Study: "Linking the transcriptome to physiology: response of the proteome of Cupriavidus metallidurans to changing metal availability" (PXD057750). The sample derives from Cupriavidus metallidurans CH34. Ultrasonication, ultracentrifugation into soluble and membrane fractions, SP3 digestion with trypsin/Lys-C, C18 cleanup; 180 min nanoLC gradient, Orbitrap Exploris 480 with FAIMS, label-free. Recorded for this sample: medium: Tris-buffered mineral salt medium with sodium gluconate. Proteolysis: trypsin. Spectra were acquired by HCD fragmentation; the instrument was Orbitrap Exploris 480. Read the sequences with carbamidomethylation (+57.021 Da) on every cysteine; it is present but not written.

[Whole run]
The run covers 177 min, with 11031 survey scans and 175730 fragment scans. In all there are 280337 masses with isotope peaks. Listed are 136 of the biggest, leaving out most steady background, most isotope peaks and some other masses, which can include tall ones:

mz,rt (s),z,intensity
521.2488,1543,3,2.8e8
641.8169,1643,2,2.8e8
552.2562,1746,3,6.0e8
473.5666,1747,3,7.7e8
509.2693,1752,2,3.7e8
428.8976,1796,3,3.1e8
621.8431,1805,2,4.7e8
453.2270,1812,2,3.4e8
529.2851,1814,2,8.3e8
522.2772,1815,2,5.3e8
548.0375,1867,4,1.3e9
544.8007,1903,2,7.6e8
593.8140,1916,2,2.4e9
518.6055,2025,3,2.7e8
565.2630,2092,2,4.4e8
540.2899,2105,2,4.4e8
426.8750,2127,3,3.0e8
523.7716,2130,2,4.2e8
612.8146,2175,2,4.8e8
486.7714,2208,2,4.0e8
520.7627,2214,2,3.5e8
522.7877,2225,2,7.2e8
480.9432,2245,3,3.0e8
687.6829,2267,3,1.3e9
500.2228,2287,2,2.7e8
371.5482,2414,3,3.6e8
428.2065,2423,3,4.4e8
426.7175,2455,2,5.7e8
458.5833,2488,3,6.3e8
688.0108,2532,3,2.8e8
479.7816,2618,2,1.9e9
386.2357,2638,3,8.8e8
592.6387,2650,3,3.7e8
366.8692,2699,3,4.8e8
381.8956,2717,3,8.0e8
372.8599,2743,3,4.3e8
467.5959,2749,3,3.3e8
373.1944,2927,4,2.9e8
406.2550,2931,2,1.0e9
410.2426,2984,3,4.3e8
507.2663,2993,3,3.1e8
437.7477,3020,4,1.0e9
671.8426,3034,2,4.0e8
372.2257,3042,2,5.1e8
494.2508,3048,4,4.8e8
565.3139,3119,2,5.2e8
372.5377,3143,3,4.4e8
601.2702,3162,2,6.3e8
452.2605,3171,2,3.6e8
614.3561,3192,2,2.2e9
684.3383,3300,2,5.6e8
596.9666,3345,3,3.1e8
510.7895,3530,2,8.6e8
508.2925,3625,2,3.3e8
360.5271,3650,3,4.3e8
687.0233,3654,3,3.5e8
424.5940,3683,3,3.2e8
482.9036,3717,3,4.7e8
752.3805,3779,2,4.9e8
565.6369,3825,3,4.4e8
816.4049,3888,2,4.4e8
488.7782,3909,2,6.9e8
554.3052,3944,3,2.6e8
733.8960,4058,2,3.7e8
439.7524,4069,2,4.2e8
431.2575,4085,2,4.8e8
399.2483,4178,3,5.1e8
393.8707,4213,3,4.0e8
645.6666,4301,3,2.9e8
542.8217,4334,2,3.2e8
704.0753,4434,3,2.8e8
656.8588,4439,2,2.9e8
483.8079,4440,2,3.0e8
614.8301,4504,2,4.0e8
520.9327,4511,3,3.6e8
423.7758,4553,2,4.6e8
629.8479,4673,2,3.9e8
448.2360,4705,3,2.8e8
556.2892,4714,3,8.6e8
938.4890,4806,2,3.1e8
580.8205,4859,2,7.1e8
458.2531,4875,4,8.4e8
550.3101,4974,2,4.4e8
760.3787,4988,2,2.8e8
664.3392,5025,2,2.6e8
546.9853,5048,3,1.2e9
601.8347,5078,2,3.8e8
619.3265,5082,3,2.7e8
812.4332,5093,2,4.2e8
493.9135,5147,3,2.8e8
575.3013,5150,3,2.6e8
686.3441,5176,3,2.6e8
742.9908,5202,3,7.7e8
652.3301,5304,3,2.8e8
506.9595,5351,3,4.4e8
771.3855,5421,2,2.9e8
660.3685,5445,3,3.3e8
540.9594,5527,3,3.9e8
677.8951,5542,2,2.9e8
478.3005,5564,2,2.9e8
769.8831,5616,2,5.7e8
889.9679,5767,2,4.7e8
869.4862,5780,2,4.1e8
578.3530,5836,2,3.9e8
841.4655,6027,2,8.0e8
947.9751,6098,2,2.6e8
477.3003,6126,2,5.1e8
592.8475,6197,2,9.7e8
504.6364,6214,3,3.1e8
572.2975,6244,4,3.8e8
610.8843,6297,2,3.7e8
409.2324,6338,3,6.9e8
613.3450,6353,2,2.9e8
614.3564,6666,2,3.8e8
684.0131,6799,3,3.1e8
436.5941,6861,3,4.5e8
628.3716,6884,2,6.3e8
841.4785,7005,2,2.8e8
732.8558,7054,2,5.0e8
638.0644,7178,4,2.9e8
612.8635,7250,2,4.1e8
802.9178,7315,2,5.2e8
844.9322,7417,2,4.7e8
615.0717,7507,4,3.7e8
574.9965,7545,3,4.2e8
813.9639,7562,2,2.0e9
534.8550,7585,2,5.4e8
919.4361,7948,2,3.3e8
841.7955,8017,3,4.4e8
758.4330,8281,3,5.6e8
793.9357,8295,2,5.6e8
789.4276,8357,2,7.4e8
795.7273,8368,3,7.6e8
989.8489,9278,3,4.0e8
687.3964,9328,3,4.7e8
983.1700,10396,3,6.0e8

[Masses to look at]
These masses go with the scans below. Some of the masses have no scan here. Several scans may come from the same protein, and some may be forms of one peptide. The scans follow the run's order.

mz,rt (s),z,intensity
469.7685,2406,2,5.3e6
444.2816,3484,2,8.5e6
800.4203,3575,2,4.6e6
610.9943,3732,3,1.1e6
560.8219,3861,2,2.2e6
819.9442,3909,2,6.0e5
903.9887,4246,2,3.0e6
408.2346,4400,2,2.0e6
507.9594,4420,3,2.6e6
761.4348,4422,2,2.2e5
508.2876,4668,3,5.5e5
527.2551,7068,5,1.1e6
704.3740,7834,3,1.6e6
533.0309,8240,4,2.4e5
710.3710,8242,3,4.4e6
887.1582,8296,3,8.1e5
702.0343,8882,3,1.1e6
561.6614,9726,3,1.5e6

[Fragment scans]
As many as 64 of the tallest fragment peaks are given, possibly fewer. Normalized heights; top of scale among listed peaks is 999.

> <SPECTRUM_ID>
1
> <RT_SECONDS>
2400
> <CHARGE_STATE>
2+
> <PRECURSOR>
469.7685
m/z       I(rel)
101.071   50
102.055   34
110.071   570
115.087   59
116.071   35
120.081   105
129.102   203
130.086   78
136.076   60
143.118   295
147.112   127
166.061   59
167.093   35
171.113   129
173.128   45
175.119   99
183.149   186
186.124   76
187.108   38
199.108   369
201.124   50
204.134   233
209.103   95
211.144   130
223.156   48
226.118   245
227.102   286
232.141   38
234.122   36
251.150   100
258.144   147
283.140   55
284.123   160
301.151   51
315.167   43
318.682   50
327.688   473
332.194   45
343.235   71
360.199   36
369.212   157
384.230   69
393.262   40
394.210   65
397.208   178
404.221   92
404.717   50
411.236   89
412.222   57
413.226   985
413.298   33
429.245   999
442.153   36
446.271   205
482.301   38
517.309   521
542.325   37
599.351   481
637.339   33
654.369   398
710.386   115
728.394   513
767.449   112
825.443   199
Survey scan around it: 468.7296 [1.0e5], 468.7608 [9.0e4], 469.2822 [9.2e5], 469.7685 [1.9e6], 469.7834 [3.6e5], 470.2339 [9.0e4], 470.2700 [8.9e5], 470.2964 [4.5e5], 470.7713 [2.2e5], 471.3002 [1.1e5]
Top candidate: LPEGLPQGK
Confidence: 0.99
Source protein: PhoH family protein (Rmet_1970, Q1LLX7)
Annotated peaks:
ion	m/z
imm Q	101.07
imm E	102.06
y1-H2O	129.10
y1-NH3	130.09
internal-GL-CO	143.12
y1	147.11
internal-GL	171.11
a2	183.15
y2-H2O	186.12
y2-NH3	187.11
internal-PE-CO	199.11
y2	204.13
b2	211.14
internal-PQ	226.12
internal-PE	227.10
internal-PQG	283.14
internal-PEG	284.12
y3-NH3	315.17
y3	332.19
a4	369.21
b4	397.21
y8-H2O^2+	404.22
y8-NH3^2+	404.72
y4-H2O	411.24
y4-NH3	412.22
y8^2+	413.23
y4	429.25
y5	542.33
y6	599.35
y7-H2O	710.39
y7	728.39
y8	825.44

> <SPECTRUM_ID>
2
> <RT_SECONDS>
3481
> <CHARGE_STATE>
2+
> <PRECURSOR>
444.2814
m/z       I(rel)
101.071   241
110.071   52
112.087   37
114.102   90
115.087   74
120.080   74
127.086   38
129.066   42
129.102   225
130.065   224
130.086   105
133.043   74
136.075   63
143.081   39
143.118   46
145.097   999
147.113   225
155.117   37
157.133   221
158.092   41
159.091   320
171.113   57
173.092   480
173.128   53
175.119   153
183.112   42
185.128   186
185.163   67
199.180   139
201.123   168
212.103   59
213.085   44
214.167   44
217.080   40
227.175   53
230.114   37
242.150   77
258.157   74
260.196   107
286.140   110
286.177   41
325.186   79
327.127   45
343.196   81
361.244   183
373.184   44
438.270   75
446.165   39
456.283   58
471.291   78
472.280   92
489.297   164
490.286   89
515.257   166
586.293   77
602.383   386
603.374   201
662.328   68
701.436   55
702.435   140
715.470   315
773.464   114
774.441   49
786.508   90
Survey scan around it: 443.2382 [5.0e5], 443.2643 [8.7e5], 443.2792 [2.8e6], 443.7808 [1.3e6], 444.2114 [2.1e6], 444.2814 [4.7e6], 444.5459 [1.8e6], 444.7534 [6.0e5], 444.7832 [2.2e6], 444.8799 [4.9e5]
Top candidate: TALLQTLK
Confidence: 0.99
Source protein: PhoH family protein (Rmet_1970, Q1LLX7)
Annotated peaks:
ion	m/z
imm Q	101.07
y1-H2O	129.10
y1-NH3	130.09
a2	145.10
y1	147.11
internal-AL-CO	157.13
b2	173.09
internal-AL	185.13
internal-LL-CO	199.18
internal-QT-H2O	212.10
internal-LL	227.18
internal-QT	230.11
internal-LQ	242.15
y2	260.20
b3	286.18
internal-LQT-H2O	325.19
internal-LQT	343.20
y3	361.24
internal-LLQT	456.28
y4-H2O	471.29
y4-NH3	472.28
y5	602.38
y6	715.47
y7	786.51

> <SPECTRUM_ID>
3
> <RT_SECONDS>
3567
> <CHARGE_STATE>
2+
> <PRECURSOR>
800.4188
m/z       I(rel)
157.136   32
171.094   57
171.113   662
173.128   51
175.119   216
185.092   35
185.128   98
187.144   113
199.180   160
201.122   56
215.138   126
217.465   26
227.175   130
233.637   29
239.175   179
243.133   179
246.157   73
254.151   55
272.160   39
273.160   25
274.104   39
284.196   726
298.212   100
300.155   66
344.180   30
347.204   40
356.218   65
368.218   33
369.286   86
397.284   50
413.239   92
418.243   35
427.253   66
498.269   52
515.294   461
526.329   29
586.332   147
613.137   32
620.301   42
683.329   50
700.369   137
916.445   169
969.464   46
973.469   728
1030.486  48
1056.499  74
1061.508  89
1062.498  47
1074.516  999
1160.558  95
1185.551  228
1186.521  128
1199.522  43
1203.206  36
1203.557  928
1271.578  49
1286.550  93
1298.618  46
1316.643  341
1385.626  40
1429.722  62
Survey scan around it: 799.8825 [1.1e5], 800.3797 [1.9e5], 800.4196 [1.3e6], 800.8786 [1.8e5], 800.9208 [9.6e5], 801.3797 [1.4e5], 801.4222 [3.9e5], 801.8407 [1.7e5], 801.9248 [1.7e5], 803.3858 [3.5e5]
Top candidate: VALLETGDTNAPATAR
Confidence: 0.99
Source protein: PhoH family protein (Rmet_1970, Q1LLX7)
Annotated peaks:
ion	m/z
b2	171.11
y1	175.12
internal-AL	185.13
internal-LL-CO	199.18
internal-LE-CO	215.14
internal-LL	227.18
internal-LE	243.13
y2	246.16
internal-TGD	274.10
b3	284.20
internal-ALL	298.21
internal-LET	344.18
y3	347.20
internal-LLE	356.22
a4	369.29
b4	397.28
y4	418.24
internal-ALLE	427.25
y5-NH3	498.27
y5	515.29
b5	526.33
y6	586.33
y7	700.37
y9	916.45
y10	973.47
y11-H2O	1056.50
y11	1074.52
y12-H2O	1185.55
y12-NH3	1186.52
y12	1203.56
y13-H2O	1298.62
y13	1316.64
y14	1429.72

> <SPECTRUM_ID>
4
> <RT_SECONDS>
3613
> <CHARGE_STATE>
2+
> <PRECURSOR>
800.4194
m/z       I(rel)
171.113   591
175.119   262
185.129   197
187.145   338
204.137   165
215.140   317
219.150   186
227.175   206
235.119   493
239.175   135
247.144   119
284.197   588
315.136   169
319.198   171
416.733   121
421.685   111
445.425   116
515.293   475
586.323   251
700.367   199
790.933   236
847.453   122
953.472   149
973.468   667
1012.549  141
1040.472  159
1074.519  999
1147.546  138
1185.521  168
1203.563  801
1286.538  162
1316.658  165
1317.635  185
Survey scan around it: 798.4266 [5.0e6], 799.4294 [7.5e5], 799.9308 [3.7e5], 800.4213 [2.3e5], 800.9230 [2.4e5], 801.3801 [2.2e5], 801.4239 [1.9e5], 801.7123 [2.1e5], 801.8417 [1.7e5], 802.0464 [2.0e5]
Same precursor as scan 3. Recurring here: scan 3's y1, y5, y6, y7, y10, y11, y12 and y13.
Top candidate: VALLETGDTNAPATAR
Confidence: 0.99
Source protein: PhoH family protein (Rmet_1970, Q1LLX7)
Annotated peaks:
ion	m/z
b2	171.11
y1	175.12
internal-AL	185.13
internal-LL	227.18
b3	284.20
y5	515.29
y6	586.32
y7	700.37
y10	973.47
y11	1074.52
y12	1203.56
y13	1316.66

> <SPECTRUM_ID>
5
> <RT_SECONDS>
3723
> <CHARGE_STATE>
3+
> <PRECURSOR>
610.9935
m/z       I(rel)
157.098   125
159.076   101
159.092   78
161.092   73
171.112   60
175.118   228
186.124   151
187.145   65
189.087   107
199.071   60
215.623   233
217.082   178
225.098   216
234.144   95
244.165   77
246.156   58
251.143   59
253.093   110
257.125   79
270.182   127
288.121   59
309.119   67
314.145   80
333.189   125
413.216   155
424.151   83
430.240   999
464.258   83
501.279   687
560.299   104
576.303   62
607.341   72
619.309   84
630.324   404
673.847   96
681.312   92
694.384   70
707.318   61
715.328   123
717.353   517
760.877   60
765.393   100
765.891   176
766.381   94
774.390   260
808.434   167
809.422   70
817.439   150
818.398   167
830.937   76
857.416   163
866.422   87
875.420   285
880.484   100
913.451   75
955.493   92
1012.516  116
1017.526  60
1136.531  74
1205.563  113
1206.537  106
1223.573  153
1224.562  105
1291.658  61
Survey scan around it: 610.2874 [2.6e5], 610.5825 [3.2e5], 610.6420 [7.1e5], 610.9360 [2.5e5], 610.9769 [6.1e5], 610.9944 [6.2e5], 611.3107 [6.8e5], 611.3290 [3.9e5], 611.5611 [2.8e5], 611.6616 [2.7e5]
Top candidate: SKPVQPGDAAMRYLAAR
Confidence: 0.75
Also possible: another sequence or form (confidence 0.25)
Source protein: Primase (TraC1)(Plasmid backbone) (pri, Q1L9P0), if the peptide is right
Annotated peaks:
ion	m/z
b3^2+	157.10
y1	175.12
y2	246.16
y10-H2O^2+	560.30
y5-NH3	576.30
b7	694.38
y15^2+	808.43
b8	809.42
y7	880.48
y12	1291.66
Probably mixed in: VGLLSHSNFGTSEAPSAR, charge 3, m/z 610.64; its peaks: b3 270.18, y3 333.19, y4 430.24, y5 501.28, y6 630.32, y7 717.35, y8 818.40, y9 875.42, b10 1012.52, y11 1136.53, y12 1223.57

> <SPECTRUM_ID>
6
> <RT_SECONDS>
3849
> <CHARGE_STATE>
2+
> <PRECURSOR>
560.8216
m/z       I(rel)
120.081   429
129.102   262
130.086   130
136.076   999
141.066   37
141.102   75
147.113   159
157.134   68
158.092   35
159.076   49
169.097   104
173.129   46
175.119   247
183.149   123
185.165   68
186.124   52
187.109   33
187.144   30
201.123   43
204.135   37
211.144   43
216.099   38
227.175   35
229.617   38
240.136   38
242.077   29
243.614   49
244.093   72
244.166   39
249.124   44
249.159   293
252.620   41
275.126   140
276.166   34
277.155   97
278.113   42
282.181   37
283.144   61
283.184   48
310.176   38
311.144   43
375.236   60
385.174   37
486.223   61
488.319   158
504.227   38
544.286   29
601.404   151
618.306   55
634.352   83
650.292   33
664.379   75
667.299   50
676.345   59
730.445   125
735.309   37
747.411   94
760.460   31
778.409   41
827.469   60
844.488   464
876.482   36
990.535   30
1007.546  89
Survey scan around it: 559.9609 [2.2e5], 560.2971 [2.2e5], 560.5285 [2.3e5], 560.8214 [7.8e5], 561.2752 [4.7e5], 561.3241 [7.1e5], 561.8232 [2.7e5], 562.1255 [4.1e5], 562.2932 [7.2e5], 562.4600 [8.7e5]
Top candidate: LYNEIIVTR
Confidence: 0.99
Source protein: PhoH family protein (Rmet_1970, Q1LLX7)
Annotated peaks:
ion	m/z
imm Y	136.08
y1-NH3	158.09
internal-VT-CO	173.13
y1	175.12
internal-VT	201.12
internal-NE-CO	216.10
internal-II	227.18
internal-NE	244.09
a2	249.16
y2	276.17
b2	277.16
internal-YN	278.11
y3	375.24
y4	488.32
y5	601.40
y6	730.45
b7-H2O	827.47
y7	844.49
y8-NH3	990.54
y8	1007.55

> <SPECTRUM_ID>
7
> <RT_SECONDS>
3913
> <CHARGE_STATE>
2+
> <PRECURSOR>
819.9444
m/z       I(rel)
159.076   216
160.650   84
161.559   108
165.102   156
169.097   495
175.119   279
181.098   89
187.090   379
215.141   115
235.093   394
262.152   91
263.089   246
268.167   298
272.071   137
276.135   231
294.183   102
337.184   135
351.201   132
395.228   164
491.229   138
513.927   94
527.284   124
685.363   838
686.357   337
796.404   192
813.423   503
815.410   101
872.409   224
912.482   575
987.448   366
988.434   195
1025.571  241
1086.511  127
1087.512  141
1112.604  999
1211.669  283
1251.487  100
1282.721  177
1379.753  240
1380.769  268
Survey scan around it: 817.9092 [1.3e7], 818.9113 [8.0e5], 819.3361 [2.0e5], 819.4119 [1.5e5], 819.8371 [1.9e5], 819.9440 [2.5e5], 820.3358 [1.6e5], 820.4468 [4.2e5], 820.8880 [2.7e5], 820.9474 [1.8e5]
Top candidate: SATPAVSLVQPGASPTR
Confidence: 0.99
Source protein: PhoH family protein (Rmet_1970, Q1LLX7)
Annotated peaks:
ion	m/z
b2	159.08
internal-PA	169.10
y1	175.12
internal-PAV	268.17
b6	527.28
y7	685.36
y8-NH3	796.40
y8	813.42
y9	912.48
y10	1025.57
y11	1112.60
y12	1211.67
y13	1282.72
y14	1379.75

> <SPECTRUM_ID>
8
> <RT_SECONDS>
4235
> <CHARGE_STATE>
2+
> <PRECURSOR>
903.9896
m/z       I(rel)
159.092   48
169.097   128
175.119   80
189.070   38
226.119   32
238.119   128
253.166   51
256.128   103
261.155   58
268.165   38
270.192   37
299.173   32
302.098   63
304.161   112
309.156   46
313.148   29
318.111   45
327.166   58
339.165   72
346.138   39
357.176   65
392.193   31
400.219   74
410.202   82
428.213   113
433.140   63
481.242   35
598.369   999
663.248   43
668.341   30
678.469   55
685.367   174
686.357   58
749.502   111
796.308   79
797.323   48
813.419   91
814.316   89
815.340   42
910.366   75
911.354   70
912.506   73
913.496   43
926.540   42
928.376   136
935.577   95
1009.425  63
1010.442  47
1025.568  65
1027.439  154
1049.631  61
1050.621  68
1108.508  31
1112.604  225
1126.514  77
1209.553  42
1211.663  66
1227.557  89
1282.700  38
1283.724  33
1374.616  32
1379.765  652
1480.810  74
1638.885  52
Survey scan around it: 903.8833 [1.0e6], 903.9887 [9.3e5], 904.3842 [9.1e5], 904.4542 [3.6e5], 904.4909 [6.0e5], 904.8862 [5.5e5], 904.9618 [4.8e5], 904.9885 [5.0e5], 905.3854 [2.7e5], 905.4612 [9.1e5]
Compared with scan 7, this peptide measures about 168.09 Da heavier. Recurring here: scan 7's y1, y7, y8, y10, y11, y12, y13 and y14. Shifted by that mass: scan 7's b2 to 327.17 (b4 here).
Top candidate: APSATPAVSLVQPGASPTR
Confidence: 0.99
Source protein: PhoH family protein (Rmet_1970, Q1LLX7)
Annotated peaks:
ion	m/z
b2	169.10
y1	175.12
internal-PGA	226.12
b3-H2O	238.12
b3	256.13
internal-PAV	268.17
a4	299.17
b4-H2O	309.16
internal-PGAS	313.15
b4	327.17
internal-PSAT	357.18
a5	400.22
b5-H2O	410.20
b5	428.21
y7-NH3	668.34
y7	685.37
y8	813.42
y10	1025.57
y11	1112.60
y12	1211.66
y13	1282.70
y14	1379.77
y15	1480.81
y17	1638.89

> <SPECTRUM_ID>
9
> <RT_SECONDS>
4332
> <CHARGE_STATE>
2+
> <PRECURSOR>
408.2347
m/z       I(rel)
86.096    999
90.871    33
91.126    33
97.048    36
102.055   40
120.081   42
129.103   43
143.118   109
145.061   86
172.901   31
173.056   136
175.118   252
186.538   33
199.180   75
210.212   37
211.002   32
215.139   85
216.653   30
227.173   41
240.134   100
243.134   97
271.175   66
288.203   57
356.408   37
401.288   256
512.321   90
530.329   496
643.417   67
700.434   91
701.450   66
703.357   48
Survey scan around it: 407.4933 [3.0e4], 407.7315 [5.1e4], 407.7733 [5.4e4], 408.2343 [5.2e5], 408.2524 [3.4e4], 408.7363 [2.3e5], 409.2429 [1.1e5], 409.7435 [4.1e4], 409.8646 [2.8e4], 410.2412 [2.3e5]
Top candidate: DGLELIR
Confidence: 0.99
Source protein: Primase (TraC1)(Plasmid backbone) (pri, Q1L9P0)
Annotated peaks:
ion	m/z
imm L/I	86.10
imm E	102.06
a2	145.06
b2	173.06
y1	175.12
internal-LI-CO	199.18
internal-LE-CO	215.14
internal-LI	227.17
internal-LE	243.13
y2-NH3	271.18
y2	288.20
y3	401.29
y4-H2O	512.32
y4	530.33
y5	643.42
y6	700.43

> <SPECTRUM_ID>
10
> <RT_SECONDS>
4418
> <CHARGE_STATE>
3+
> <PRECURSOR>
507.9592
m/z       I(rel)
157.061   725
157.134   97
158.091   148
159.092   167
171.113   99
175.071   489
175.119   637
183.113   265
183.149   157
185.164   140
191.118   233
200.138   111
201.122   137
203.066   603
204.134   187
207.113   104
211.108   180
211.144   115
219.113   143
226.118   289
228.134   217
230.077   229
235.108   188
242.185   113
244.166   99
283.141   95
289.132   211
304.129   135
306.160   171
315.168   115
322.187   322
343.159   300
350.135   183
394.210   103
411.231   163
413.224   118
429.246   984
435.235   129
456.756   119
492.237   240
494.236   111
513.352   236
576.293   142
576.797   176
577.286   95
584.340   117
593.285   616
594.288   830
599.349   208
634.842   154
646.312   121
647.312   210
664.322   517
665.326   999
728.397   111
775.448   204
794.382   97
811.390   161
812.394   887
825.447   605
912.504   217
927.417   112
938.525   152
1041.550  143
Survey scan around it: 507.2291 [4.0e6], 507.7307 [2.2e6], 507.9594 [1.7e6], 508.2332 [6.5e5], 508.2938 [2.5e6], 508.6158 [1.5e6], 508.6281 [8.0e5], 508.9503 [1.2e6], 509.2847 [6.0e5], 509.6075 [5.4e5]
Against scan 1, the neutral mass is about 583.33 Da heavier. Recurring here: that scan's y2, y4, y6, y7, y8 and y8^2+.
Top candidate: LNDIKLPEGLPQGK
Confidence: 0.99
Source protein: PhoH family protein (Rmet_1970, Q1LLX7)
Annotated peaks:
ion	m/z
a2	200.14
y2	204.13
b2-NH3	211.11
b2	228.13
internal-PQG	283.14
a3	315.17
b3	343.16
y4-H2O	411.23
y8^2+	413.22
y4	429.25
b5	584.34
y6	599.35
y7	728.40
y8	825.45
y9	938.53
Probably mixed in: SDFATWMR, charge 2, m/z 507.23; its peaks: y1 175.12, b2 203.07, y2 306.16, b3 350.14, y3 492.24, y4 593.29, y5 664.32, y6 811.39

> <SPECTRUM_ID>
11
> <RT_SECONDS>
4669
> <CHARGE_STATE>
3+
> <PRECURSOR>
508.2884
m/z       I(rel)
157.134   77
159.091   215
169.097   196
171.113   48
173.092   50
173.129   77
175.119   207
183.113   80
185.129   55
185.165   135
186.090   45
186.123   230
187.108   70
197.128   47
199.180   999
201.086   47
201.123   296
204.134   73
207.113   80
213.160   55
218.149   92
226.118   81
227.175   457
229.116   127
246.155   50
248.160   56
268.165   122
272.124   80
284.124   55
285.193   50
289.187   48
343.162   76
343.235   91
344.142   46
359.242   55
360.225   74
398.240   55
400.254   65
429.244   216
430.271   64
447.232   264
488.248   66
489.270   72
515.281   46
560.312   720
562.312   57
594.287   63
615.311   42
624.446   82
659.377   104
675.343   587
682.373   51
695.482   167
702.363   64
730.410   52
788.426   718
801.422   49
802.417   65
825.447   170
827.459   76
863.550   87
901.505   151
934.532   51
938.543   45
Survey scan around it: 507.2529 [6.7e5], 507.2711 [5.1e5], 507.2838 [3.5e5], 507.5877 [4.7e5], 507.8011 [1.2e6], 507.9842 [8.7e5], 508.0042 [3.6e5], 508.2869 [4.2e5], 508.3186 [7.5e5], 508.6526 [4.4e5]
Relative to scan 10, the neutral mass is about 0.99 Da heavier. Recurring here: scan 10's y2, y4, y8 and y9. Shifted by that mass: scan 10's b2 to 229.12, b3 to 344.14.
Top candidate: LN[Deamidated]DIKLPEGLPQGK
Confidence: 0.60
Also possible: another sequence or form (confidence 0.40)
Source protein: PhoH family protein (Rmet_1970, Q1LLX7), if the peptide is right
Annotated peaks:
ion	m/z
y2-H2O	186.12
y2-NH3	187.11
a2	201.12
y2	204.13
b2	229.12
b3	344.14
b7^2+	398.24
y4	429.24
y8	825.45
y9	938.54

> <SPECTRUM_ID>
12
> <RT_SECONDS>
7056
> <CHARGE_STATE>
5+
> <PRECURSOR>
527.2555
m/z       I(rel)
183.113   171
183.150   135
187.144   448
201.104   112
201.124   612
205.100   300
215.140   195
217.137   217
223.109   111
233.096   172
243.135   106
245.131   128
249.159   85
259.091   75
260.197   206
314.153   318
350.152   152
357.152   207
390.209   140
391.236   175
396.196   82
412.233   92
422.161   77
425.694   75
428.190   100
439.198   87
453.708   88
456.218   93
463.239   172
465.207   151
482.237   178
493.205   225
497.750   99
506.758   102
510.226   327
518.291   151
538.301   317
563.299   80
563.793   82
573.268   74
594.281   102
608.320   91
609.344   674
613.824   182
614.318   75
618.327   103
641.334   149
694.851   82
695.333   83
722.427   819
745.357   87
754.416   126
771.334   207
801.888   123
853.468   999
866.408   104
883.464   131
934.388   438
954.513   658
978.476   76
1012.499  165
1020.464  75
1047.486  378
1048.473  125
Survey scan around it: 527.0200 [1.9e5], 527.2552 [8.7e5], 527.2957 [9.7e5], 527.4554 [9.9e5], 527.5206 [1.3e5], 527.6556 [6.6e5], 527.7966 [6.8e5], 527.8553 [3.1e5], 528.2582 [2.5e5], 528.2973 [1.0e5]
Top candidate: FEEHDIYLPMMTLEELDNHKK
Confidence: 0.90
Source protein: PhoH family protein (Rmet_1970, Q1LLX7)
Annotated peaks:
ion	m/z
y8-H2O^2+	497.75
y8^2+	506.76
y9^2+	563.30
y10^2+	613.82
y5	641.33
y6	754.42
b6	771.33
b14-H2O^2+	866.41
y7	883.46
b7	934.39
y8	1012.50
b8	1047.49
Probably mixed in: VTMLAFMIK, charge 2, m/z 527.30; its peaks: b2 201.12, y2 260.20, y3 391.24, y5 609.34, y6 722.43, y7 853.47, y8 954.51

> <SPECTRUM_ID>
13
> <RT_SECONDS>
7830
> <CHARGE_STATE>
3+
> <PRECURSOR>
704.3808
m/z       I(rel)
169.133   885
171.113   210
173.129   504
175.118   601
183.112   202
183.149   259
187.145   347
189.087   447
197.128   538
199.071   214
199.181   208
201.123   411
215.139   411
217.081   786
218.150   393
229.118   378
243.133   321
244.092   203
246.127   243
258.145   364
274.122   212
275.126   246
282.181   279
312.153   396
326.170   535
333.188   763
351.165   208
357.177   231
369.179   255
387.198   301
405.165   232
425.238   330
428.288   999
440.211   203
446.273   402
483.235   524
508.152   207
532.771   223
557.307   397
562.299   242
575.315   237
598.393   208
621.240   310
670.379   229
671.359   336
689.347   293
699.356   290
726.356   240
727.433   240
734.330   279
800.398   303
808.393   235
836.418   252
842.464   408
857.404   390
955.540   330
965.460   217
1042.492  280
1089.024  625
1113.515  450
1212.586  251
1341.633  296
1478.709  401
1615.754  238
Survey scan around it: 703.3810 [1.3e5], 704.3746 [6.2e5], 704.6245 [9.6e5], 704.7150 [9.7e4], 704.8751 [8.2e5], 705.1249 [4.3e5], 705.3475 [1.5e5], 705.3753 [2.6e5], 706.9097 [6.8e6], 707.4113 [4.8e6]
Top candidate: TLDQLVGGTDGVLDEGLPLAK
Confidence: 0.90
Source protein: PhoH family protein (Rmet_1970, Q1LLX7)
Annotated peaks:
ion	m/z
a2	187.15
b2-H2O	197.13
y2-NH3	201.12
b2	215.14
y2	218.15
internal-PLA	282.18
b3-H2O	312.15
internal-LDQ	357.18
y4	428.29
b4-H2O	440.21
y6	598.39
b6	670.38
y7	727.43
y8	842.46
y9	955.54

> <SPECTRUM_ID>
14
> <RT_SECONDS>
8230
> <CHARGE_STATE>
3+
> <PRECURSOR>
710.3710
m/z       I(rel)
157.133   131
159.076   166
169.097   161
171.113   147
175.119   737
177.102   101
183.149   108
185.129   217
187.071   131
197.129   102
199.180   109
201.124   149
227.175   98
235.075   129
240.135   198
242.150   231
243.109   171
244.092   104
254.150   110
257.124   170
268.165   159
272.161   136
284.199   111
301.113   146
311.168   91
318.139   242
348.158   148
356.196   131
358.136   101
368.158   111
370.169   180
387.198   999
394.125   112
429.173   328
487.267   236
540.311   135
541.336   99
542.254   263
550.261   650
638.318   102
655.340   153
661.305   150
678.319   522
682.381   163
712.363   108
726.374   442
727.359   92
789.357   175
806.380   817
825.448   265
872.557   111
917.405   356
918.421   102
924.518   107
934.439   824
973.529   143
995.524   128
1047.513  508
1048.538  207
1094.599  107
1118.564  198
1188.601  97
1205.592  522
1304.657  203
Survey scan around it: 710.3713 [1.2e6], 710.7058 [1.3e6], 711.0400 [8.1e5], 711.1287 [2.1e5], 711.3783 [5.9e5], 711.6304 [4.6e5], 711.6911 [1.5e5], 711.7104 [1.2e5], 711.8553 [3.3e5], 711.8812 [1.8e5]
Top candidate: ADNQILAVVSALQQQYPDR
Confidence: 0.99
Source protein: PhoH family protein (Rmet_1970, Q1LLX7)
Annotated peaks:
ion	m/z
internal-LA-CO	157.13
a2	159.08
internal-AV	171.11
y1	175.12
internal-LA	185.13
b2	187.07
internal-IL-CO	199.18
internal-IL	227.18
internal-QI	242.15
internal-NQ	243.11
internal-SAL-H2O	254.15
internal-QQ	257.12
internal-SAL	272.16
b3	301.11
internal-NQI	356.20
internal-DNQ	358.14
y3-NH3	370.17
y3	387.20
b4	429.17
b5	542.25
y4	550.26
b6-NH3	638.32
b6	655.34
y5	678.32
b7	726.37
y6-NH3	789.36
y6	806.38
b8	825.45
y7-NH3	917.41
b9	924.52
y7	934.44
y8	1047.51
y9	1118.56
y10	1205.59
y11	1304.66

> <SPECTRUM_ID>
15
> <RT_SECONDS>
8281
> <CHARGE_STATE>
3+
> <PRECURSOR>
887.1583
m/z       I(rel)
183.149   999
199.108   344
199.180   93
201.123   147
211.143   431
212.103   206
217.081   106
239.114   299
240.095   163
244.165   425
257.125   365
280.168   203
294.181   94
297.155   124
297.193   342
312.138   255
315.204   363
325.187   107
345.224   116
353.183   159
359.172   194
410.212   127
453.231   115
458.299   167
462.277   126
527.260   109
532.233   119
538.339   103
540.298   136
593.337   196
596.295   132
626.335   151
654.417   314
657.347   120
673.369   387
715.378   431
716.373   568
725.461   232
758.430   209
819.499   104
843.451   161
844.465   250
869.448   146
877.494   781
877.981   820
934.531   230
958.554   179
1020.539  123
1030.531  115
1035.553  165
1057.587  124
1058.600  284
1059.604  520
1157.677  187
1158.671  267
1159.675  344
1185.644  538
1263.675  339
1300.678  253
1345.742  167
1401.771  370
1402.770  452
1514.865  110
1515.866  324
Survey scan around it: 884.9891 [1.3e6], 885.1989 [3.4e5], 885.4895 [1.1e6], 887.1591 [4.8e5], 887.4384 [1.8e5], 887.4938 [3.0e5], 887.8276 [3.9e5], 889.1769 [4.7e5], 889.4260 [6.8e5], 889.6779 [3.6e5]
Top candidate: PLPTMPAKPAQLLDPSEFAPVTLPK via the M+1 peak
Confidence: 0.80
Also possible: another sequence or form (confidence 0.20)
Source protein: PhoH family protein (Rmet_1970, Q1LLX7), if the peptide is right
Annotated peaks:
ion	m/z
a2	183.15
b2	211.14
y2	244.17
internal-PAQ	297.16
internal-PAK	297.19
y4	458.30
y11^2+	593.34
internal-PTMPAK	626.34
y6	654.42
y7	725.46
y11	1185.64
y12	1300.68

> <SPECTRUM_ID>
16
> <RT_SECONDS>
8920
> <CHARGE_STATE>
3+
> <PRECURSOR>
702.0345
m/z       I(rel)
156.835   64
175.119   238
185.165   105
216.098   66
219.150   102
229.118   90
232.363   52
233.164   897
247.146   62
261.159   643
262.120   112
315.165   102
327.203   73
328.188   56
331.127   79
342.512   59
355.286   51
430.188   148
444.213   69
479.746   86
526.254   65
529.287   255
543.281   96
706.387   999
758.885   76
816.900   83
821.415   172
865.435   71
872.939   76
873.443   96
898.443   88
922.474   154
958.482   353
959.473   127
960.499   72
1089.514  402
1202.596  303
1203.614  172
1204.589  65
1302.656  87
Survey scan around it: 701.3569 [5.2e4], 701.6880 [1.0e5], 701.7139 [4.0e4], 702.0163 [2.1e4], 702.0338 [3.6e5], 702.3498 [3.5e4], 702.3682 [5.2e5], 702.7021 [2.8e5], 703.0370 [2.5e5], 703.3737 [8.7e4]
Top candidate: LFVLDTNVLMHDPSSLFR
Confidence: 0.99
Source protein: PhoH family protein (Rmet_1970, Q1LLX7)
Annotated peaks:
ion	m/z
y1	175.12
internal-TN	216.10
internal-FV-CO	219.15
internal-LD	229.12
a2	233.16
internal-FV	247.15
b2	261.16
internal-TNV	315.17
internal-NVL	327.20
internal-VLD	328.19
internal-DTN	331.13
y8^2+	479.75
y6	706.39
y13^2+	758.89
y7	821.42
y15^2+	872.94
y15^2+ 13C	873.44
y16^2+	922.47
y8	958.48
y9	1089.51
y10	1202.60

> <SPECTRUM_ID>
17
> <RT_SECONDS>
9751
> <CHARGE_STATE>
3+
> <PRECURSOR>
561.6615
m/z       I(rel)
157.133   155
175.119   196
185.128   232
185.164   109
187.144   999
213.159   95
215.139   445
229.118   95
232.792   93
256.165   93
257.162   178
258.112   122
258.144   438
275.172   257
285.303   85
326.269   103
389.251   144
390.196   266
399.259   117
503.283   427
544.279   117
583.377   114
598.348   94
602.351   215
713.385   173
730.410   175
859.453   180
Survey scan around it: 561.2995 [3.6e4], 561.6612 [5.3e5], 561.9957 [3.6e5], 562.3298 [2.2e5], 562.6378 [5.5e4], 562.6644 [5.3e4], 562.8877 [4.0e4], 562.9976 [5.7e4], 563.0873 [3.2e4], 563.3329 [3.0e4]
Top candidate: TLLALAAGLEQVLDQK
Confidence: 0.99
Source protein: PhoH family protein (Rmet_1970, Q1LLX7)
Annotated peaks:
ion	m/z
internal-LA-CO	157.13
internal-LA	185.13
internal-VL-CO	185.16
a2	187.14
internal-VL	213.16
b2	215.14
internal-LD	229.12
internal-ALA	256.17
y2-H2O	257.16
y2-NH3	258.14
y2	275.17
y3	390.20
b4	399.26
y4	503.28
b6	583.38
y5	602.35
y6-NH3	713.39
y6	730.41
y7	859.45

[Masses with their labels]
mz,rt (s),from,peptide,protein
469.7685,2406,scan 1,LPEGLPQGK,PhoH family protein (Q1LLX7)
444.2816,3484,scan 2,TALLQTLK,PhoH family protein (Q1LLX7)
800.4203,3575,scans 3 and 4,VALLETGDTNAPATAR,PhoH family protein (Q1LLX7)
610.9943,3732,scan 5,SKPVQPGDAAMRYLAAR (uncertain),"pri, if the peptide is right"
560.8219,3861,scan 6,LYNEIIVTR,PhoH family protein (Q1LLX7)
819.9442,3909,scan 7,SATPAVSLVQPGASPTR,PhoH family protein (Q1LLX7)
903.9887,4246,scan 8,APSATPAVSLVQPGASPTR,PhoH family protein (Q1LLX7)
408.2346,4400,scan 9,DGLELIR,pri
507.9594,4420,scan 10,LNDIKLPEGLPQGK,PhoH family protein (Q1LLX7)
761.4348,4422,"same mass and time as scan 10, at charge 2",LNDIKLPEGLPQGK,PhoH family protein (Q1LLX7)
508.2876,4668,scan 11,LN[Deamidated]DIKLPEGLPQGK (uncertain),"PhoH family protein (Q1LLX7), if the peptide is right"
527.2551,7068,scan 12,FEEHDIYLPMMTLEELDNHKK,PhoH family protein (Q1LLX7)
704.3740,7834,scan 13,TLDQLVGGTDGVLDEGLPLAK,PhoH family protein (Q1LLX7)
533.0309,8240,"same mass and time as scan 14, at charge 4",ADNQILAVVSALQQQYPDR,PhoH family protein (Q1LLX7)
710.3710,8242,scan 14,ADNQILAVVSALQQQYPDR,PhoH family protein (Q1LLX7)
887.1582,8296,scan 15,PLPTMPAKPAQLLDPSEFAPVTLPK via the M+1 peak (uncertain),"PhoH family protein (Q1LLX7), if the peptide is right"
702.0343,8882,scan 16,LFVLDTNVLMHDPSSLFR,PhoH family protein (Q1LLX7)
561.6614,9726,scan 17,TLLALAAGLEQVLDQK,PhoH family protein (Q1LLX7)

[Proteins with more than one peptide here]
- Scans 1, 2, 3, 4, 6, 7, 8, 10, 12, 13, 14, 16 and 17: 12 peptides of PhoH family protein (Rmet_1970, Q1LLX7). These scans cover residues 42-57, 75-93, 104-142, 157-177, 193-225, 332-339 and 384-408 of its 564 residues. Scans 11 and 15 may belong here too.